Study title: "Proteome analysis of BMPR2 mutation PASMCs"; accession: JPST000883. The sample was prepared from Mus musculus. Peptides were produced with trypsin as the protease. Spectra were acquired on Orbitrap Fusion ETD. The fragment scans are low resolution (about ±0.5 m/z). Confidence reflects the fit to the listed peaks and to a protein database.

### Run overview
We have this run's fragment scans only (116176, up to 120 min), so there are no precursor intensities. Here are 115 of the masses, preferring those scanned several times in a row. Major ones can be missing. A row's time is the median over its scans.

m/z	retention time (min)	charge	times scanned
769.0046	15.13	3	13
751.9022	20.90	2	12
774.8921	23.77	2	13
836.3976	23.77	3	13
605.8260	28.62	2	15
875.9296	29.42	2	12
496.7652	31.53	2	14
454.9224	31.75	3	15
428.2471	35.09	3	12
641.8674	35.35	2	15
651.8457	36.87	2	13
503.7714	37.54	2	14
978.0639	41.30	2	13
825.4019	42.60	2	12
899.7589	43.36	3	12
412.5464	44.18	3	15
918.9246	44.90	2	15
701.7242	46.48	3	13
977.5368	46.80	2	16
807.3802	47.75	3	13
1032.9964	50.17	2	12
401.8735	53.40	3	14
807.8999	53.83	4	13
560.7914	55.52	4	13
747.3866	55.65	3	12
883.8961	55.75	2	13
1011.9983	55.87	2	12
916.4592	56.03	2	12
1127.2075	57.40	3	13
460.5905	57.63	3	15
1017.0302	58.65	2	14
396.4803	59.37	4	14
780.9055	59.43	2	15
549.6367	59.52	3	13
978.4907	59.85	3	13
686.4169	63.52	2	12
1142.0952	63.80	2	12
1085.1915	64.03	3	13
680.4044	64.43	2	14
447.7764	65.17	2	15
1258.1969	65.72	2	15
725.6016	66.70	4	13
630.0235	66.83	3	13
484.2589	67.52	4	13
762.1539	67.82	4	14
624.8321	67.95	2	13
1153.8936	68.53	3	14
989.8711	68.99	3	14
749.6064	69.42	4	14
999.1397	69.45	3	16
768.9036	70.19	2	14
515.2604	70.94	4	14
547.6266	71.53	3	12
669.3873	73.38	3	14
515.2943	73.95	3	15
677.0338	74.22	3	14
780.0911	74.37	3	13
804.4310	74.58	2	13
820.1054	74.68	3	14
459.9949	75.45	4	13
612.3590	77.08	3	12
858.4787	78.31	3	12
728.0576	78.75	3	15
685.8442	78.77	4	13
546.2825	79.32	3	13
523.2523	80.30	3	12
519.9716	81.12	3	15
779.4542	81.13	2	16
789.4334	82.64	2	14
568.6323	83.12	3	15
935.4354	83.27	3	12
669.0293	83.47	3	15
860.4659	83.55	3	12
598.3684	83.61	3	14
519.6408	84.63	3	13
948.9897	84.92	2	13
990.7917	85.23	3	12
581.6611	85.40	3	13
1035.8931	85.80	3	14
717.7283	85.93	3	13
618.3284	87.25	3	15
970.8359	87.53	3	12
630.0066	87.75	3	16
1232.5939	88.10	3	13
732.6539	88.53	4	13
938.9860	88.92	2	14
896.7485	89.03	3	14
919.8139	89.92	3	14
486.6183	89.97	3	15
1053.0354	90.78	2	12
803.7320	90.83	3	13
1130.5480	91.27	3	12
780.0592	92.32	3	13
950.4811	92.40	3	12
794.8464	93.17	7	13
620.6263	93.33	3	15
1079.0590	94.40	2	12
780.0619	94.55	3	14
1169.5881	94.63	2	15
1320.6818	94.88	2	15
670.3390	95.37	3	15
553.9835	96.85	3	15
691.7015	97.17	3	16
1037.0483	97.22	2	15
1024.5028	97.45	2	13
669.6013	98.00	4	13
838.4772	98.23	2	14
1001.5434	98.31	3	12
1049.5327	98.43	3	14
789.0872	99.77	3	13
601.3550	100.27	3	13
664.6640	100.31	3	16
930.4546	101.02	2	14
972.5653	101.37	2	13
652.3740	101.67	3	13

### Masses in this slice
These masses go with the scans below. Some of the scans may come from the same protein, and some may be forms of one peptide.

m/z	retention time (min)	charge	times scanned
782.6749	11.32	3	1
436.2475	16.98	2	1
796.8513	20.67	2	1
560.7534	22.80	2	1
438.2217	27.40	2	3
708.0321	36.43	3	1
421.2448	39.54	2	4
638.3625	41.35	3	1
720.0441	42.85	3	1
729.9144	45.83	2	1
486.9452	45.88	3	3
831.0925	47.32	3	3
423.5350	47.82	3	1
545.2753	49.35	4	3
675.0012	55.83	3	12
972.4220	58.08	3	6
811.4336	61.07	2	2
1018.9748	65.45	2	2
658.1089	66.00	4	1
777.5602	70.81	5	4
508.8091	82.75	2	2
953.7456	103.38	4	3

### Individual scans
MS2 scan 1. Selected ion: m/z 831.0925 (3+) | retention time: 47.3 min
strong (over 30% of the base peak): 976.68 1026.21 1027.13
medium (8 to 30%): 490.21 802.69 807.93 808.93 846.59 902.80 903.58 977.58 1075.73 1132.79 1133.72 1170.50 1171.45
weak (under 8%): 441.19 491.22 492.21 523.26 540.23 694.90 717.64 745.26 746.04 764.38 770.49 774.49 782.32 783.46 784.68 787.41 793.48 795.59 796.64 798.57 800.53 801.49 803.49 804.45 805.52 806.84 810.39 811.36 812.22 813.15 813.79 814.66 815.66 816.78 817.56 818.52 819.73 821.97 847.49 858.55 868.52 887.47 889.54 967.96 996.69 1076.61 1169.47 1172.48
Leading candidate: LNNVVFLSDTGTNINC(+57.02)QATKGPK
Certainty: good, 90%
Other candidates: nothing close
Peak identities: 441.19: b4 | 540.23: b5 | 694.90: y13++ | 783.46: b7-NH3 | 800.53: b7 | 801.49: b7 13C | 846.59: y16++ | 887.47: b8 | 889.54: y8 | 902.80: y17++ | 976.68: y18++ | 1026.21: y19++ | 1075.73: y20++ | 1132.79: y21++

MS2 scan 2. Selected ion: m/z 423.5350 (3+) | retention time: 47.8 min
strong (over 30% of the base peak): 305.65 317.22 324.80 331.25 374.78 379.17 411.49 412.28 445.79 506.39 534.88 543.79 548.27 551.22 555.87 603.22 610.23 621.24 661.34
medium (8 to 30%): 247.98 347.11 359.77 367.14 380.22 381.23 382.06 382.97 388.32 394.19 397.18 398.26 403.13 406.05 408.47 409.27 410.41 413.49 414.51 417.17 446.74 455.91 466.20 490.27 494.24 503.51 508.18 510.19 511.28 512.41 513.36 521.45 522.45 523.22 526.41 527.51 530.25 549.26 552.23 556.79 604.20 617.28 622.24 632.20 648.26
Leading candidate: GTVTDFPGFDGR
Certainty: firm, 99%
Other candidates: nothing close
Peak identities: 324.80: y6++ | 347.11: y3 | 359.77: b7++ | 388.32: b8++ | 398.26: y7++ | 455.91: y8++ | 494.24: y4 | 506.39: y9++ | 551.22: y5 | 552.23: y5 13C | 555.87: y10++ | 621.24: b6 | 622.24: b6 13C | 648.26: y6

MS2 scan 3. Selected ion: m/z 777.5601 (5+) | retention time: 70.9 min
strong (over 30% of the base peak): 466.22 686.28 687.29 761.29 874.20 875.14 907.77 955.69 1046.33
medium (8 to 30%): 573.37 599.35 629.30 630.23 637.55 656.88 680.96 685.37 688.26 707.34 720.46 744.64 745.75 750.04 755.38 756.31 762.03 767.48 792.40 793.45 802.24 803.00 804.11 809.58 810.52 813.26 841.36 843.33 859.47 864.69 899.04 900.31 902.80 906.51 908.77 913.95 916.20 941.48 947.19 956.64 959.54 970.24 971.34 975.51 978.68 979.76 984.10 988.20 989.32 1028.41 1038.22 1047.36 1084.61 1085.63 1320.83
Leading candidate: TPEELSAIKQVYEEEYGSNLEDDVVGDTSGYYQR
Certainty: firm, 99%
Other candidates: nothing close
Peak identities: 466.22: y3 | 573.37: y10++ | 629.30: y4 | 630.23: y4 13C | 686.28: y5 | 687.29: y5 13C | 809.58: b14++ | 841.36: b8 | 874.20: y7 | 875.14: y7 13C | 955.69: b16++ | 959.54: y17++ | 971.34: y8-H2O | 984.10: b17++ | 988.20: y18++ | 1028.41: y9-H2O | 1046.33: y9 | 1047.36: y9 13C | 1084.61: b19++ | 1320.83: b23++

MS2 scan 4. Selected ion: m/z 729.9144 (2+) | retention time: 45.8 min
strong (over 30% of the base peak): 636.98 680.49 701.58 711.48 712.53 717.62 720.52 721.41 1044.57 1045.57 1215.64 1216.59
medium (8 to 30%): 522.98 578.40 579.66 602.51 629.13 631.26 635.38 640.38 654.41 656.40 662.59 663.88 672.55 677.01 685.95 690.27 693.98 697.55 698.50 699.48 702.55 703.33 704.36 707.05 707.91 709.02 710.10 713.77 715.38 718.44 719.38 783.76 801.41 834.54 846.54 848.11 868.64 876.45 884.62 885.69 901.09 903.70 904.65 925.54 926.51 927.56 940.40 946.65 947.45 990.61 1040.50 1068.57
Leading candidate: VSVEPDKSLIFPK
Certainty: firm, 99%
Other candidates: nothing close
Peak identities: 522.98: y9++ | 636.98: y11++ | 680.49: y12++ | 704.36: y6 | 720.52: prec-H2O++ | 1044.57: y9 | 1045.57: y9 13C | 1068.57: b10 | 1215.64: b11 | 1216.59: b11 13C

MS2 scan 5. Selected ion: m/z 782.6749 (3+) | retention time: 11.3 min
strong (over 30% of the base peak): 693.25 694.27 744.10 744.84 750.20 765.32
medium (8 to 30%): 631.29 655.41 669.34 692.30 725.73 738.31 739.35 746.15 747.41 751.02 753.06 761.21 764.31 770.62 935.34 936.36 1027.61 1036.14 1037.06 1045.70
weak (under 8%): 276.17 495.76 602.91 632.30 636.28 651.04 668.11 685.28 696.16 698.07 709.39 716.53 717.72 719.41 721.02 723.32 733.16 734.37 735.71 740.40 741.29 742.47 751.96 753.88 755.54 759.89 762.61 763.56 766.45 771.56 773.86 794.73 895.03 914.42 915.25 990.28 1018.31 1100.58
Leading candidate: unidentified

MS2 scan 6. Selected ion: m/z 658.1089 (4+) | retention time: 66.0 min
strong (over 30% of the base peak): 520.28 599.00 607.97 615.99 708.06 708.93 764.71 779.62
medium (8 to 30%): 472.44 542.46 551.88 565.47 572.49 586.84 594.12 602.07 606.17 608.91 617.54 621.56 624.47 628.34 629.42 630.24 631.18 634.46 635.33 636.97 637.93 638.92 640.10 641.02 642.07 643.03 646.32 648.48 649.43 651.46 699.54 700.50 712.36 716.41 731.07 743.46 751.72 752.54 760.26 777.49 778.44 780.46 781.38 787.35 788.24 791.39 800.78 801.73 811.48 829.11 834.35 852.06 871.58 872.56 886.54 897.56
Leading candidate: GAGTDEKVLTEIIASRTPEELSAIK selected as M+1
Certainty: firm, 99%
Other candidates: nothing close
Peak identities: 599.00: b12-H2O++ | 607.97: b12++ | 615.99: y11++ | 708.06: y13++ | 743.46: b15++ or y20+++ | 764.71: y14++ | 829.11: y15++ | 886.54: y8

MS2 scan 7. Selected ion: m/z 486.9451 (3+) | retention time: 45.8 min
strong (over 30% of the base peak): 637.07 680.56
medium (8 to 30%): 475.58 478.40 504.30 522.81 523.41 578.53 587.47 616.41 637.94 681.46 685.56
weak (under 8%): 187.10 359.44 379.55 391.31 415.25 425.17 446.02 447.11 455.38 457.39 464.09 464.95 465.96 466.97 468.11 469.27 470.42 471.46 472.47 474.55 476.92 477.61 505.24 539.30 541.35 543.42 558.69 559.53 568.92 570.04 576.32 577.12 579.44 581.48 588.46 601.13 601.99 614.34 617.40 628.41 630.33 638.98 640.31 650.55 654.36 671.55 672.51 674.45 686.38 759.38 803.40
The same neutral mass as scan 4, in a different charge state and at about the same time. Recurring here: that scan's y9++, y11++ and y12++.
Leading candidate: VSVEPDKSLIFPK
Certainty: firm, 99%
Other candidates: nothing close
Peak identities: 187.10: b2 | 391.31: y3 | 415.25: b4 | 478.40: b9++ | 504.30: y4 | 505.24: y4 13C | 522.81: y9++ | 578.53: y10-H2O++ | 587.47: y10++ | 637.07: y11++ | 680.56: y12++

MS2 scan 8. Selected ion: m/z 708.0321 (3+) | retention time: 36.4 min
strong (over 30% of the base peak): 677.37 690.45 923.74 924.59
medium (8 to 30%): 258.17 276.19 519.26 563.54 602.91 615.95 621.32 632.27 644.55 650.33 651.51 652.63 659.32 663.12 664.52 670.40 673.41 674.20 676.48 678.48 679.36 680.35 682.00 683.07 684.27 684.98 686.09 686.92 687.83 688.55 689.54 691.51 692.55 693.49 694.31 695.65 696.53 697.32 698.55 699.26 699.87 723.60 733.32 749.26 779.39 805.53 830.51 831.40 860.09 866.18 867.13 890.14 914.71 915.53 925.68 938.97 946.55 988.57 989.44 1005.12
Leading candidate: LYDAYELKHALKGAGTDEK
Certainty: firm, 99%
Other candidates: nothing close
Peak identities: 258.17: y2-H2O | 276.19: y2 | 602.91: b10++ | 659.32: b11++ or y7-H2O | 677.37: y7 | 723.60: b12++ | 805.53: y8 | 830.51: y15++ | 866.18: y16++ | 923.74: y17++ | 988.57: b18++ | 1005.12: y18++

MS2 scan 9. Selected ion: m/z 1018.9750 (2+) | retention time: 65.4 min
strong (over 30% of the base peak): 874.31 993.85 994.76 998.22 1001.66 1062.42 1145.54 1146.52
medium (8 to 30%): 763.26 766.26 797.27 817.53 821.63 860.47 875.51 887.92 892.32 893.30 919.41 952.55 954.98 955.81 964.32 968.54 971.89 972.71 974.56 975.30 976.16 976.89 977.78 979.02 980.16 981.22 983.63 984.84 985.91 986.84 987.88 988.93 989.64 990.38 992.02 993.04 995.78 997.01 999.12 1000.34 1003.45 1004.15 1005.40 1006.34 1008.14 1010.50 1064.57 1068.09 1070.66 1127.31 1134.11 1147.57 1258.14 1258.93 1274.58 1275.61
Leading candidate: TLDC(+57.02)SWEPGVDTTLTWR
Certainty: good, 90%
Other candidates: nothing close
Peak identities: 763.26: b6 | 874.31: b7-H2O | 875.51: b7-H2O 13C | 892.32: b7 or y7 | 1145.54: y10 | 1146.52: y10 13C | 1274.58: y11 | 1275.61: y11 13C

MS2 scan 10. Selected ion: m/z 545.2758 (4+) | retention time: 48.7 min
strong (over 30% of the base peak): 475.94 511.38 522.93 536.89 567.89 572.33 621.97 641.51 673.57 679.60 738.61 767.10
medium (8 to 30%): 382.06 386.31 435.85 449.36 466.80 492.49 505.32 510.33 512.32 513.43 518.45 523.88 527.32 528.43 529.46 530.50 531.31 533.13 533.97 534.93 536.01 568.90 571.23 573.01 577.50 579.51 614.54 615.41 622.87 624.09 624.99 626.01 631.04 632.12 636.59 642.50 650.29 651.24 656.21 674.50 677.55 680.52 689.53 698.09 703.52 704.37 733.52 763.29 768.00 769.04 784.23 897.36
Leading candidate: AAGAGNEAAALFLATSGAHANHR
Certainty: firm, 99%
Other candidates: nothing close
Peak identities: 449.36: b11++ | 475.94: y9++ | 511.38: y10++ | 522.93: b12++ | 536.89: y16+++ | 567.89: y11++ | 571.23: b7 | 579.51: b13++ | 641.51: y12++ | 679.60: y21+++ | 698.09: y13++ | 733.52: y14++ | 769.04: y15++ | 784.23: b10 | 897.36: b11

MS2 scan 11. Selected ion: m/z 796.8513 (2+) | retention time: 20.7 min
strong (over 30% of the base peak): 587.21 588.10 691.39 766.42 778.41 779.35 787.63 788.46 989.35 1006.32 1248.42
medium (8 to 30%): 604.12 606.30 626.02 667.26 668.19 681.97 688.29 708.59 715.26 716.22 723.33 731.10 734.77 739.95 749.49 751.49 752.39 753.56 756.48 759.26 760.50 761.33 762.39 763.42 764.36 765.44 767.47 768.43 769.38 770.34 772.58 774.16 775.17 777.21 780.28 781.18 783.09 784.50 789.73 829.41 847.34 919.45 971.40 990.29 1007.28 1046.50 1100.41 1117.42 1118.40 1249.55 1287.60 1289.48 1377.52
Leading candidate: SKEMQC(+57.02)NQPWER
Certainty: firm, 99%
Other candidates: nothing close
Peak identities: 587.21: y4 | 588.10: y4 13C | 604.12: b5 | 715.26: y5 | 716.22: y5 13C | 764.36: b6 | 787.63: prec-H2O++ | 829.41: y6 | 989.35: y7 | 990.29: y7 13C | 1006.32: b8 | 1007.28: b8 13C | 1100.41: y8-NH3 | 1117.42: y8 | 1118.40: y8 13C | 1248.42: y9 | 1249.55: y9 13C | 1289.48: b10 | 1377.52: y10

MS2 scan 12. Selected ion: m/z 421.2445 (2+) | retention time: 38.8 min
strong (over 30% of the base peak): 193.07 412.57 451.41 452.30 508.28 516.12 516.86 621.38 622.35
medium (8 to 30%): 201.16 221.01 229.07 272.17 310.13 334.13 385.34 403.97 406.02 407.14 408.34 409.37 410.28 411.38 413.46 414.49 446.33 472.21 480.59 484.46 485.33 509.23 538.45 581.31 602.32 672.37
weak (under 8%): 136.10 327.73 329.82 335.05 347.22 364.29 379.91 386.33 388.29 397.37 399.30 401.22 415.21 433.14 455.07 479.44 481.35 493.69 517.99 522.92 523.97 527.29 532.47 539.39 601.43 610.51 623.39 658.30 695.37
Leading candidate: GYLVYVK
Certainty: good, 85%
Other candidates: something else, speculative, 15%
Peak identities: 136.10: immonium Y | 193.07: a2 | 221.01: b2 | 334.13: b3 | 412.57: prec-H2O++ | 415.21: b4-H2O | 433.14: b4 | 508.28: y4 | 509.23: y4 13C | 621.38: y5 | 622.35: y5 13C | 695.37: b6

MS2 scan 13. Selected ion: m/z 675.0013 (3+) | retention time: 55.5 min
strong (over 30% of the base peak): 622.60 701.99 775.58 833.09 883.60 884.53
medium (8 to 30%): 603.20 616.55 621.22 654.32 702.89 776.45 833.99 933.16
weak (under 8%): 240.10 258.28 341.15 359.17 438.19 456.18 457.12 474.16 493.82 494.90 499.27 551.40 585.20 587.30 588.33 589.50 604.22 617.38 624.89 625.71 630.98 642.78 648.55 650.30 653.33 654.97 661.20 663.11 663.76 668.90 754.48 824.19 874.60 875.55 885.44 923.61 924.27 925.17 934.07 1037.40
Compared with scan 2, the neutral mass is about 754.40 Da heavier. The peaks in common include scan 2's b6. Shifted by that mass, divided by the ion's charge: that scan's y6++ to 701.99 (y13++ here), y7++ to 775.58 (y14++ here), y8++ to 833.09 (y15++ here), y9++ to 883.60 (y16++ here), y10++ to 933.16 (y17++ here).
Leading candidate: GTVTDFPGFDGRADAEVLR
Certainty: firm, 99%
Other candidates: nothing close
Peak identities: 240.10: b3-H2O | 359.17: b4 | 456.18: b5-H2O | 457.12: b5-H2O 13C | 474.16: b5 | 493.82: y9++ | 551.40: y10++ | 603.20: b6-H2O | 604.22: b6-H2O 13C | 621.22: b6 | 622.60: y17+++ | 653.33: y12++ | 701.99: y13++ | 775.58: y14++ | 833.09: y15++ | 874.60: y16-H2O++ | 883.60: y16++ | 933.16: y17++ | 1037.40: b10

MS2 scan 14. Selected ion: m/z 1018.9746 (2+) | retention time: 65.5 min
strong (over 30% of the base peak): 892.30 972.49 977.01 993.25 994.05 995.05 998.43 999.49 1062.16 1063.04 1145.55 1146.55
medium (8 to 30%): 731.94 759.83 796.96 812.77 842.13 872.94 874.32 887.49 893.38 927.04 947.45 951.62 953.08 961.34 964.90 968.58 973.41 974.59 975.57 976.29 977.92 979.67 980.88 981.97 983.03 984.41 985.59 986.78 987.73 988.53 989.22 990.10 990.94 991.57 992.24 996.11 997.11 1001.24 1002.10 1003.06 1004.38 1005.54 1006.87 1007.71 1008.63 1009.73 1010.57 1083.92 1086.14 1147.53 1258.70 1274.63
Leading candidate: TLDC(+57.02)SWEPGVDTTLTWR
Certainty: good, 90%
Other candidates: nothing close
Peak identities: 874.32: b7-H2O or y7-H2O | 892.30: b7 or y7 | 989.22: b8 | 991.57: y8 | 1145.55: y10 | 1146.55: y10 13C | 1274.63: y11

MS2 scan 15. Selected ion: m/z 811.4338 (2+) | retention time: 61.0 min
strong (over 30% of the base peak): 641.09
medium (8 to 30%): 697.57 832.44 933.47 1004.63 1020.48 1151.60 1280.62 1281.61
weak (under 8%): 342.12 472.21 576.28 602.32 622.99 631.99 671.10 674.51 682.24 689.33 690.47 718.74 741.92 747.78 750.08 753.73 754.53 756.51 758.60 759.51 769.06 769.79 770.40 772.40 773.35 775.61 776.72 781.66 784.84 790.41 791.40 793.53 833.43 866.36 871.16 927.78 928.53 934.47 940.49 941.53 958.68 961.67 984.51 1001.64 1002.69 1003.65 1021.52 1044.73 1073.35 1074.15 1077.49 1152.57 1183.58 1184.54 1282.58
Leading candidate: VEIPYSTPNSFVLR
Certainty: firm, 99%
Other candidates: nothing close
Peak identities: 342.12: b3 | 602.32: b5 | 641.09: y11++ | 689.33: b6 | 690.47: b6 13C | 697.57: y12++ | 772.40: b7-H2O | 773.35: b7-H2O 13C | 790.41: b7 | 791.40: b7 13C | 832.44: y7 | 833.43: y7 13C | 933.47: y8 | 934.47: y8 13C | 1020.48: y9 | 1021.52: y9 13C | 1183.58: y10 | 1184.54: y10 13C | 1280.62: y11 | 1281.61: y11 13C

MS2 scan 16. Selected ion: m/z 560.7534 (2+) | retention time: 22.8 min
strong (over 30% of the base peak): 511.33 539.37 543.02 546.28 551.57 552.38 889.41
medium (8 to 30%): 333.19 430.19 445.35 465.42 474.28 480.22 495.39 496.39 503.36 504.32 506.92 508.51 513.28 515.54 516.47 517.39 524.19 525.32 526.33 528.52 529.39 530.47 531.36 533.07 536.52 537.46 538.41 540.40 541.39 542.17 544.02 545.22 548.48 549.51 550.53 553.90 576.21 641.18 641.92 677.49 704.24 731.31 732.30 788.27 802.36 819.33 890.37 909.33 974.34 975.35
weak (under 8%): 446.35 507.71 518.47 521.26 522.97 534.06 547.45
Leading candidate: C(+57.02)ASANHFWK
Certainty: firm, 99%
Other candidates: nothing close
Peak identities: 333.19: y2 | 445.35: y7++ | 480.22: y3 | 551.57: prec-H2O++ | 641.18: b6 | 731.31: y5 | 732.30: y5 13C | 788.27: b7 | 802.36: y6 | 889.41: y7 | 890.37: y7 13C | 974.34: b8

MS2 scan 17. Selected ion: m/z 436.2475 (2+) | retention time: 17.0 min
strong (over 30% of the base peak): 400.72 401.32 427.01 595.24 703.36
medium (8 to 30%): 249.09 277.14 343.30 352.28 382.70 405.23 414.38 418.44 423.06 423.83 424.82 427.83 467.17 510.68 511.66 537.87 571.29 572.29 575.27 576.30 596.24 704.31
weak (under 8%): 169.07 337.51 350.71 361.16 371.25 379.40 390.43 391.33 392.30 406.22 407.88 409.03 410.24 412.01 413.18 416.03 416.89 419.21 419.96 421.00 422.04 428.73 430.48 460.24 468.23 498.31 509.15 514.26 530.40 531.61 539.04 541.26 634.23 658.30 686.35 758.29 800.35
Leading candidate: APQDVTLK
Certainty: good, 95%
Other candidates: nothing close
Peak identities: 169.07: b2 | 343.30: y6-H2O++ or y3-H2O | 352.28: y6++ | 361.16: y3 | 400.72: y7++ | 412.01: b4 | 427.01: prec-H2O++ | 460.24: y4 | 575.27: y5 | 595.24: b6-NH3 | 596.24: b6-NH3 13C | 686.35: y6-NH3 | 703.36: y6 | 704.31: y6 13C | 800.35: y7

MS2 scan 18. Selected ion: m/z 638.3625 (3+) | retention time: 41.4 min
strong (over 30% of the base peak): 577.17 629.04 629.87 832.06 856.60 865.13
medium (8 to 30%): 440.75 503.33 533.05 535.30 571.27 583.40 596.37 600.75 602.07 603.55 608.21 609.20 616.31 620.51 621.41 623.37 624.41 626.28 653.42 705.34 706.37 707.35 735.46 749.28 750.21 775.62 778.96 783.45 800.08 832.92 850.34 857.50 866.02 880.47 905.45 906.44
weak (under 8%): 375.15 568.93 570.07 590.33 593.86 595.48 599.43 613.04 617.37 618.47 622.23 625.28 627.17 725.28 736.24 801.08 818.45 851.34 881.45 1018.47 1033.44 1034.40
Leading candidate: LHIEDVPTKPPIVPTEK
Certainty: good, 90%
Other candidates: nothing close
Peak identities: 440.75: y8++ | 590.33: b5-H2O | 608.21: b5 | 653.42: y12++ | 707.35: b6 | 775.62: y14++ | 783.45: y7 | 832.06: y15++ | 880.47: y8 | 881.45: y8 13C | 905.45: b8 | 1033.44: b9

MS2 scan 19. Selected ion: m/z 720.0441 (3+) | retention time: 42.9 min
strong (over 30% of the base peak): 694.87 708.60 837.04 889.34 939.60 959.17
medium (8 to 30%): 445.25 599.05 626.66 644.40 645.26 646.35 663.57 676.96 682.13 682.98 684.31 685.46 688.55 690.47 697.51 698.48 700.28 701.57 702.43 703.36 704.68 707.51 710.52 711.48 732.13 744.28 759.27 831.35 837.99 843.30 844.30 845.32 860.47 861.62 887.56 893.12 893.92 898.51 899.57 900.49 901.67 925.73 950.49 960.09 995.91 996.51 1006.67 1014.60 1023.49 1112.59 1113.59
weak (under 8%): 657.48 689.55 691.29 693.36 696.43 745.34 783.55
Leading candidate: LQDEPIHGEQLDSHVSLLK
Certainty: firm, 99%
Other candidates: nothing close
Peak identities: 663.57: y12++ | 688.55: b12++ | 732.13: y13++ or b13++ | 783.55: y7 | 837.04: y15++ | 898.51: y8 | 901.67: y16++ | 959.17: y17++ | 1006.67: b18++

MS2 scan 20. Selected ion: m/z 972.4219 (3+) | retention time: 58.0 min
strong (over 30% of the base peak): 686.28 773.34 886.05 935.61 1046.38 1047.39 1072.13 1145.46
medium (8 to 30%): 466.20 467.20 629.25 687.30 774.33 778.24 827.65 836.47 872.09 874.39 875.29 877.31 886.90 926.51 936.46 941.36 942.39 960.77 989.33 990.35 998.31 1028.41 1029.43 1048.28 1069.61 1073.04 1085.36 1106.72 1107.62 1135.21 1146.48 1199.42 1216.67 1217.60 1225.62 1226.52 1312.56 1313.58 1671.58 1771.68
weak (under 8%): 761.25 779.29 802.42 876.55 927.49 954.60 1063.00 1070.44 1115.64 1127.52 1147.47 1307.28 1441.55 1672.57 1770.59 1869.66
Relative to scan 3, the neutral mass is about 968.52 Da lighter. Shared peaks include that scan's y3, y4, y5, y7 and y9. Moved by the same mass, divided by the ion's charge: scan 3's b23++ to 836.47 (b14++ here).
Leading candidate: QVYEEEYGSNLEDDVVGDTSGYYQR
Certainty: firm, 99%
Other candidates: nothing close
Peak identities: 466.20: y3 | 467.20: y3 13C | 629.25: y4 | 686.28: y5 | 687.30: y5 13C | 761.25: b6-NH3 | 773.34: y6 | 774.33: y6 13C | 778.24: b6 | 779.29: b6 13C | 802.42: y14++ | 836.47: b14++ | 874.39: y7 | 875.29: y7 13C | 877.31: b15-H2O++ or b15-NH3++ | 886.05: b15++ | 926.51: b16-H2O++ | 935.61: b16++ | 941.36: b7 | 942.39: b7 13C | 989.33: y8 | 990.35: y8 13C | 998.31: b8 | 1028.41: y9-H2O | 1046.38: y9 | 1047.39: y9 13C | 1063.00: b19-H2O++ | 1069.61: y19++ | 1072.13: b19++ | 1085.36: b9 | 1106.72: b20-H2O++ | 1115.64: b20++ | 1127.52: y10-H2O | 1135.21: b21-H2O++ | 1145.46: y10 | 1146.48: y10 13C | 1199.42: b10 | 1216.67: b22-H2O++ | 1225.62: b22++ | 1307.28: b23++ | 1312.56: b11 | 1441.55: b12 | 1671.58: b14 | 1672.57: b14 13C | 1770.59: b15 | 1771.68: b15 13C | 1869.66: b16

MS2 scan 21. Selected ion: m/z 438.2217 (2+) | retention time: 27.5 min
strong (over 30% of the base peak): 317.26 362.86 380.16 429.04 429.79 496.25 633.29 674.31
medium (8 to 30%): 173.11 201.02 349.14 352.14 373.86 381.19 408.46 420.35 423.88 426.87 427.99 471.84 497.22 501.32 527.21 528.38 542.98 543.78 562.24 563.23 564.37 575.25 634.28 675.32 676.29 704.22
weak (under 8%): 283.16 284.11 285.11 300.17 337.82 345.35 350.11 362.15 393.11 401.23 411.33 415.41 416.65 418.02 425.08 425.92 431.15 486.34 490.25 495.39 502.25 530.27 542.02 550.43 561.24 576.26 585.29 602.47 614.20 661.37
Leading candidate: (+42.01)-SIHFSSR
Certainty: fair, 75%
Other candidates: something else, speculative, 25%
Peak identities: 317.26: y5++ | 349.14: y3 | 350.11: y3 13C | 352.14: a3 | 362.15: b3-H2O | 373.86: y6++ | 380.16: b3 | 381.19: b3 13C | 429.04: prec-H2O++ | 496.25: y4 | 497.22: y4 13C | 527.21: b4 | 614.20: b5 | 633.29: y5 | 634.28: y5 13C

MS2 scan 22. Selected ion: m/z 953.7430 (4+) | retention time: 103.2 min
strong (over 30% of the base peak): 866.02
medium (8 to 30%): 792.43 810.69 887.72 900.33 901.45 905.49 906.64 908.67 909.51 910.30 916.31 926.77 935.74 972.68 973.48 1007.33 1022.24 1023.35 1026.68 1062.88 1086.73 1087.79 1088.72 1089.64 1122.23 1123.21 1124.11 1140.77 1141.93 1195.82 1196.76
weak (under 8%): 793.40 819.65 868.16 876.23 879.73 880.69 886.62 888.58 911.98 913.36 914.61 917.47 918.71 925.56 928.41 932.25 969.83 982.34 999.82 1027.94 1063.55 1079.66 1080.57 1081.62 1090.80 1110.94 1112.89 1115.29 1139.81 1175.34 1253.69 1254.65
Leading candidate: MLVVLLQAN(+0.98)RDPDTAIDDAQVELDAQALFQAGELK
Certainty: speculative, 25%
Other candidates: MLVVLLQ(+0.98)ANRDPDTAIDDAQVELDAQALFQAGELK, speculative, 10%; MLVVLLQANR(+0.98)DPDTAIDDAQVELDAQALFQAGELK, speculative, 10%; MLVVLLQANRDPDTAIDDAQ(+0.98)VELDAQALFQAGELK, speculative, 5%; something else, tentative, 50%
Positional isomers that this scan does not fully resolve.
Peak identities (first sequence): 792.43: y7 | 793.40: y7 13C | 905.49: y8 | 916.31: y17++ | 973.48: y18++ | 1140.77: b21++

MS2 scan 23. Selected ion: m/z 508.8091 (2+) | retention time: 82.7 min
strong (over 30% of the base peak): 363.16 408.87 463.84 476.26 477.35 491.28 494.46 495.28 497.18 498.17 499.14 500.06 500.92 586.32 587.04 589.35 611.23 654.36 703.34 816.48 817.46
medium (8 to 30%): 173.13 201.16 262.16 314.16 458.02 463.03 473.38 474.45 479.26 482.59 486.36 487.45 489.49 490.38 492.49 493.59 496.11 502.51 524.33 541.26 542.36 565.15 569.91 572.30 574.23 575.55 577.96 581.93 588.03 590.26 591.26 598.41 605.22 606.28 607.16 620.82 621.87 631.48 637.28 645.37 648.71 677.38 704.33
Leading candidate: SILNLLTSR
Certainty: firm, 99%
Other candidates: nothing close
Peak identities: 173.13: a2 | 201.16: b2 | 262.16: y2 | 314.16: b3 | 363.16: y3 | 408.87: y7++ | 476.26: y4 | 500.06: prec-H2O++ | 524.33: b5-NH3 | 541.26: b5 | 572.30: y5-NH3 | 589.35: y5 | 654.36: b6 | 703.34: y6 | 704.33: y6 13C | 816.48: y7 | 817.46: y7 13C

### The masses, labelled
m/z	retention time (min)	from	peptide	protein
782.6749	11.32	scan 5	unknown	-
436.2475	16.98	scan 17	APQDVTLK	Osmr
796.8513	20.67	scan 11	SKEMQC(+57.02)NQPWER	Osmr
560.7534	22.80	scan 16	C(+57.02)ASANHFWK	Osmr
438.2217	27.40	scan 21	(+42.01)-SIHFSSR (uncertain)	Krt7 (or a close relative), if the peptide is right
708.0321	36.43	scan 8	LYDAYELKHALKGAGTDEK	Anxa5
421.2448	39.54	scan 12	GYLVYVK	Osmr
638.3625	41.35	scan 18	LHIEDVPTKPPIVPTEK	Osmr
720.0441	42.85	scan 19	LQDEPIHGEQLDSHVSLLK	Osmr
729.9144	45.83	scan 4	VSVEPDKSLIFPK	Osmr
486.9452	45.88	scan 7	VSVEPDKSLIFPK	Osmr
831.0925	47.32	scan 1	LNNVVFLSDTGTNINC(+57.02)QATKGPK	Osmr
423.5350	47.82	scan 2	GTVTDFPGFDGR	Anxa5
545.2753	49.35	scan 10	AAGAGNEAAALFLATSGAHANHR	Ankfy1
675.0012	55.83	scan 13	GTVTDFPGFDGRADAEVLR	Anxa5
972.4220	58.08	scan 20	QVYEEEYGSNLEDDVVGDTSGYYQR	Anxa5
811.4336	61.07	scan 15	VEIPYSTPNSFVLR	Osmr
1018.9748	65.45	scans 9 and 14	TLDC(+57.02)SWEPGVDTTLTWR	Osmr
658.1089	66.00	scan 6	GAGTDEKVLTEIIASRTPEELSAIK selected as M+1	Anxa5
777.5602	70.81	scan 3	TPEELSAIKQVYEEEYGSNLEDDVVGDTSGYYQR	Anxa5
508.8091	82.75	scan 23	SILNLLTSR	Anxa5
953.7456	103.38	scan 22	MLVVLLQAN(+0.98)RDPDTAIDDAQVELDAQALFQAGELK (only a guess)	Anxa5, if the peptide is right

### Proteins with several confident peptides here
- Scans 1, 4, 7, 9, 11, 12, 14, 15, 16, 17, 18 and 19: 10 peptides of Oncostatin-M-specific receptor subunit beta (Osmr, O70458). These scans cover residues 141-153, 180-221, 249-265, 332-339, 403-411, 628-641, 656-674 and 822-838 of its 971 residues.
- Scans 2, 3, 6, 8, 13, 20 and 23: 7 peptides of Annexin A5 (Anxa5, P48036). These scans cover residues 5-23, 35-43 and 88-149 of its 319 residues. Scan 22 may belong here too.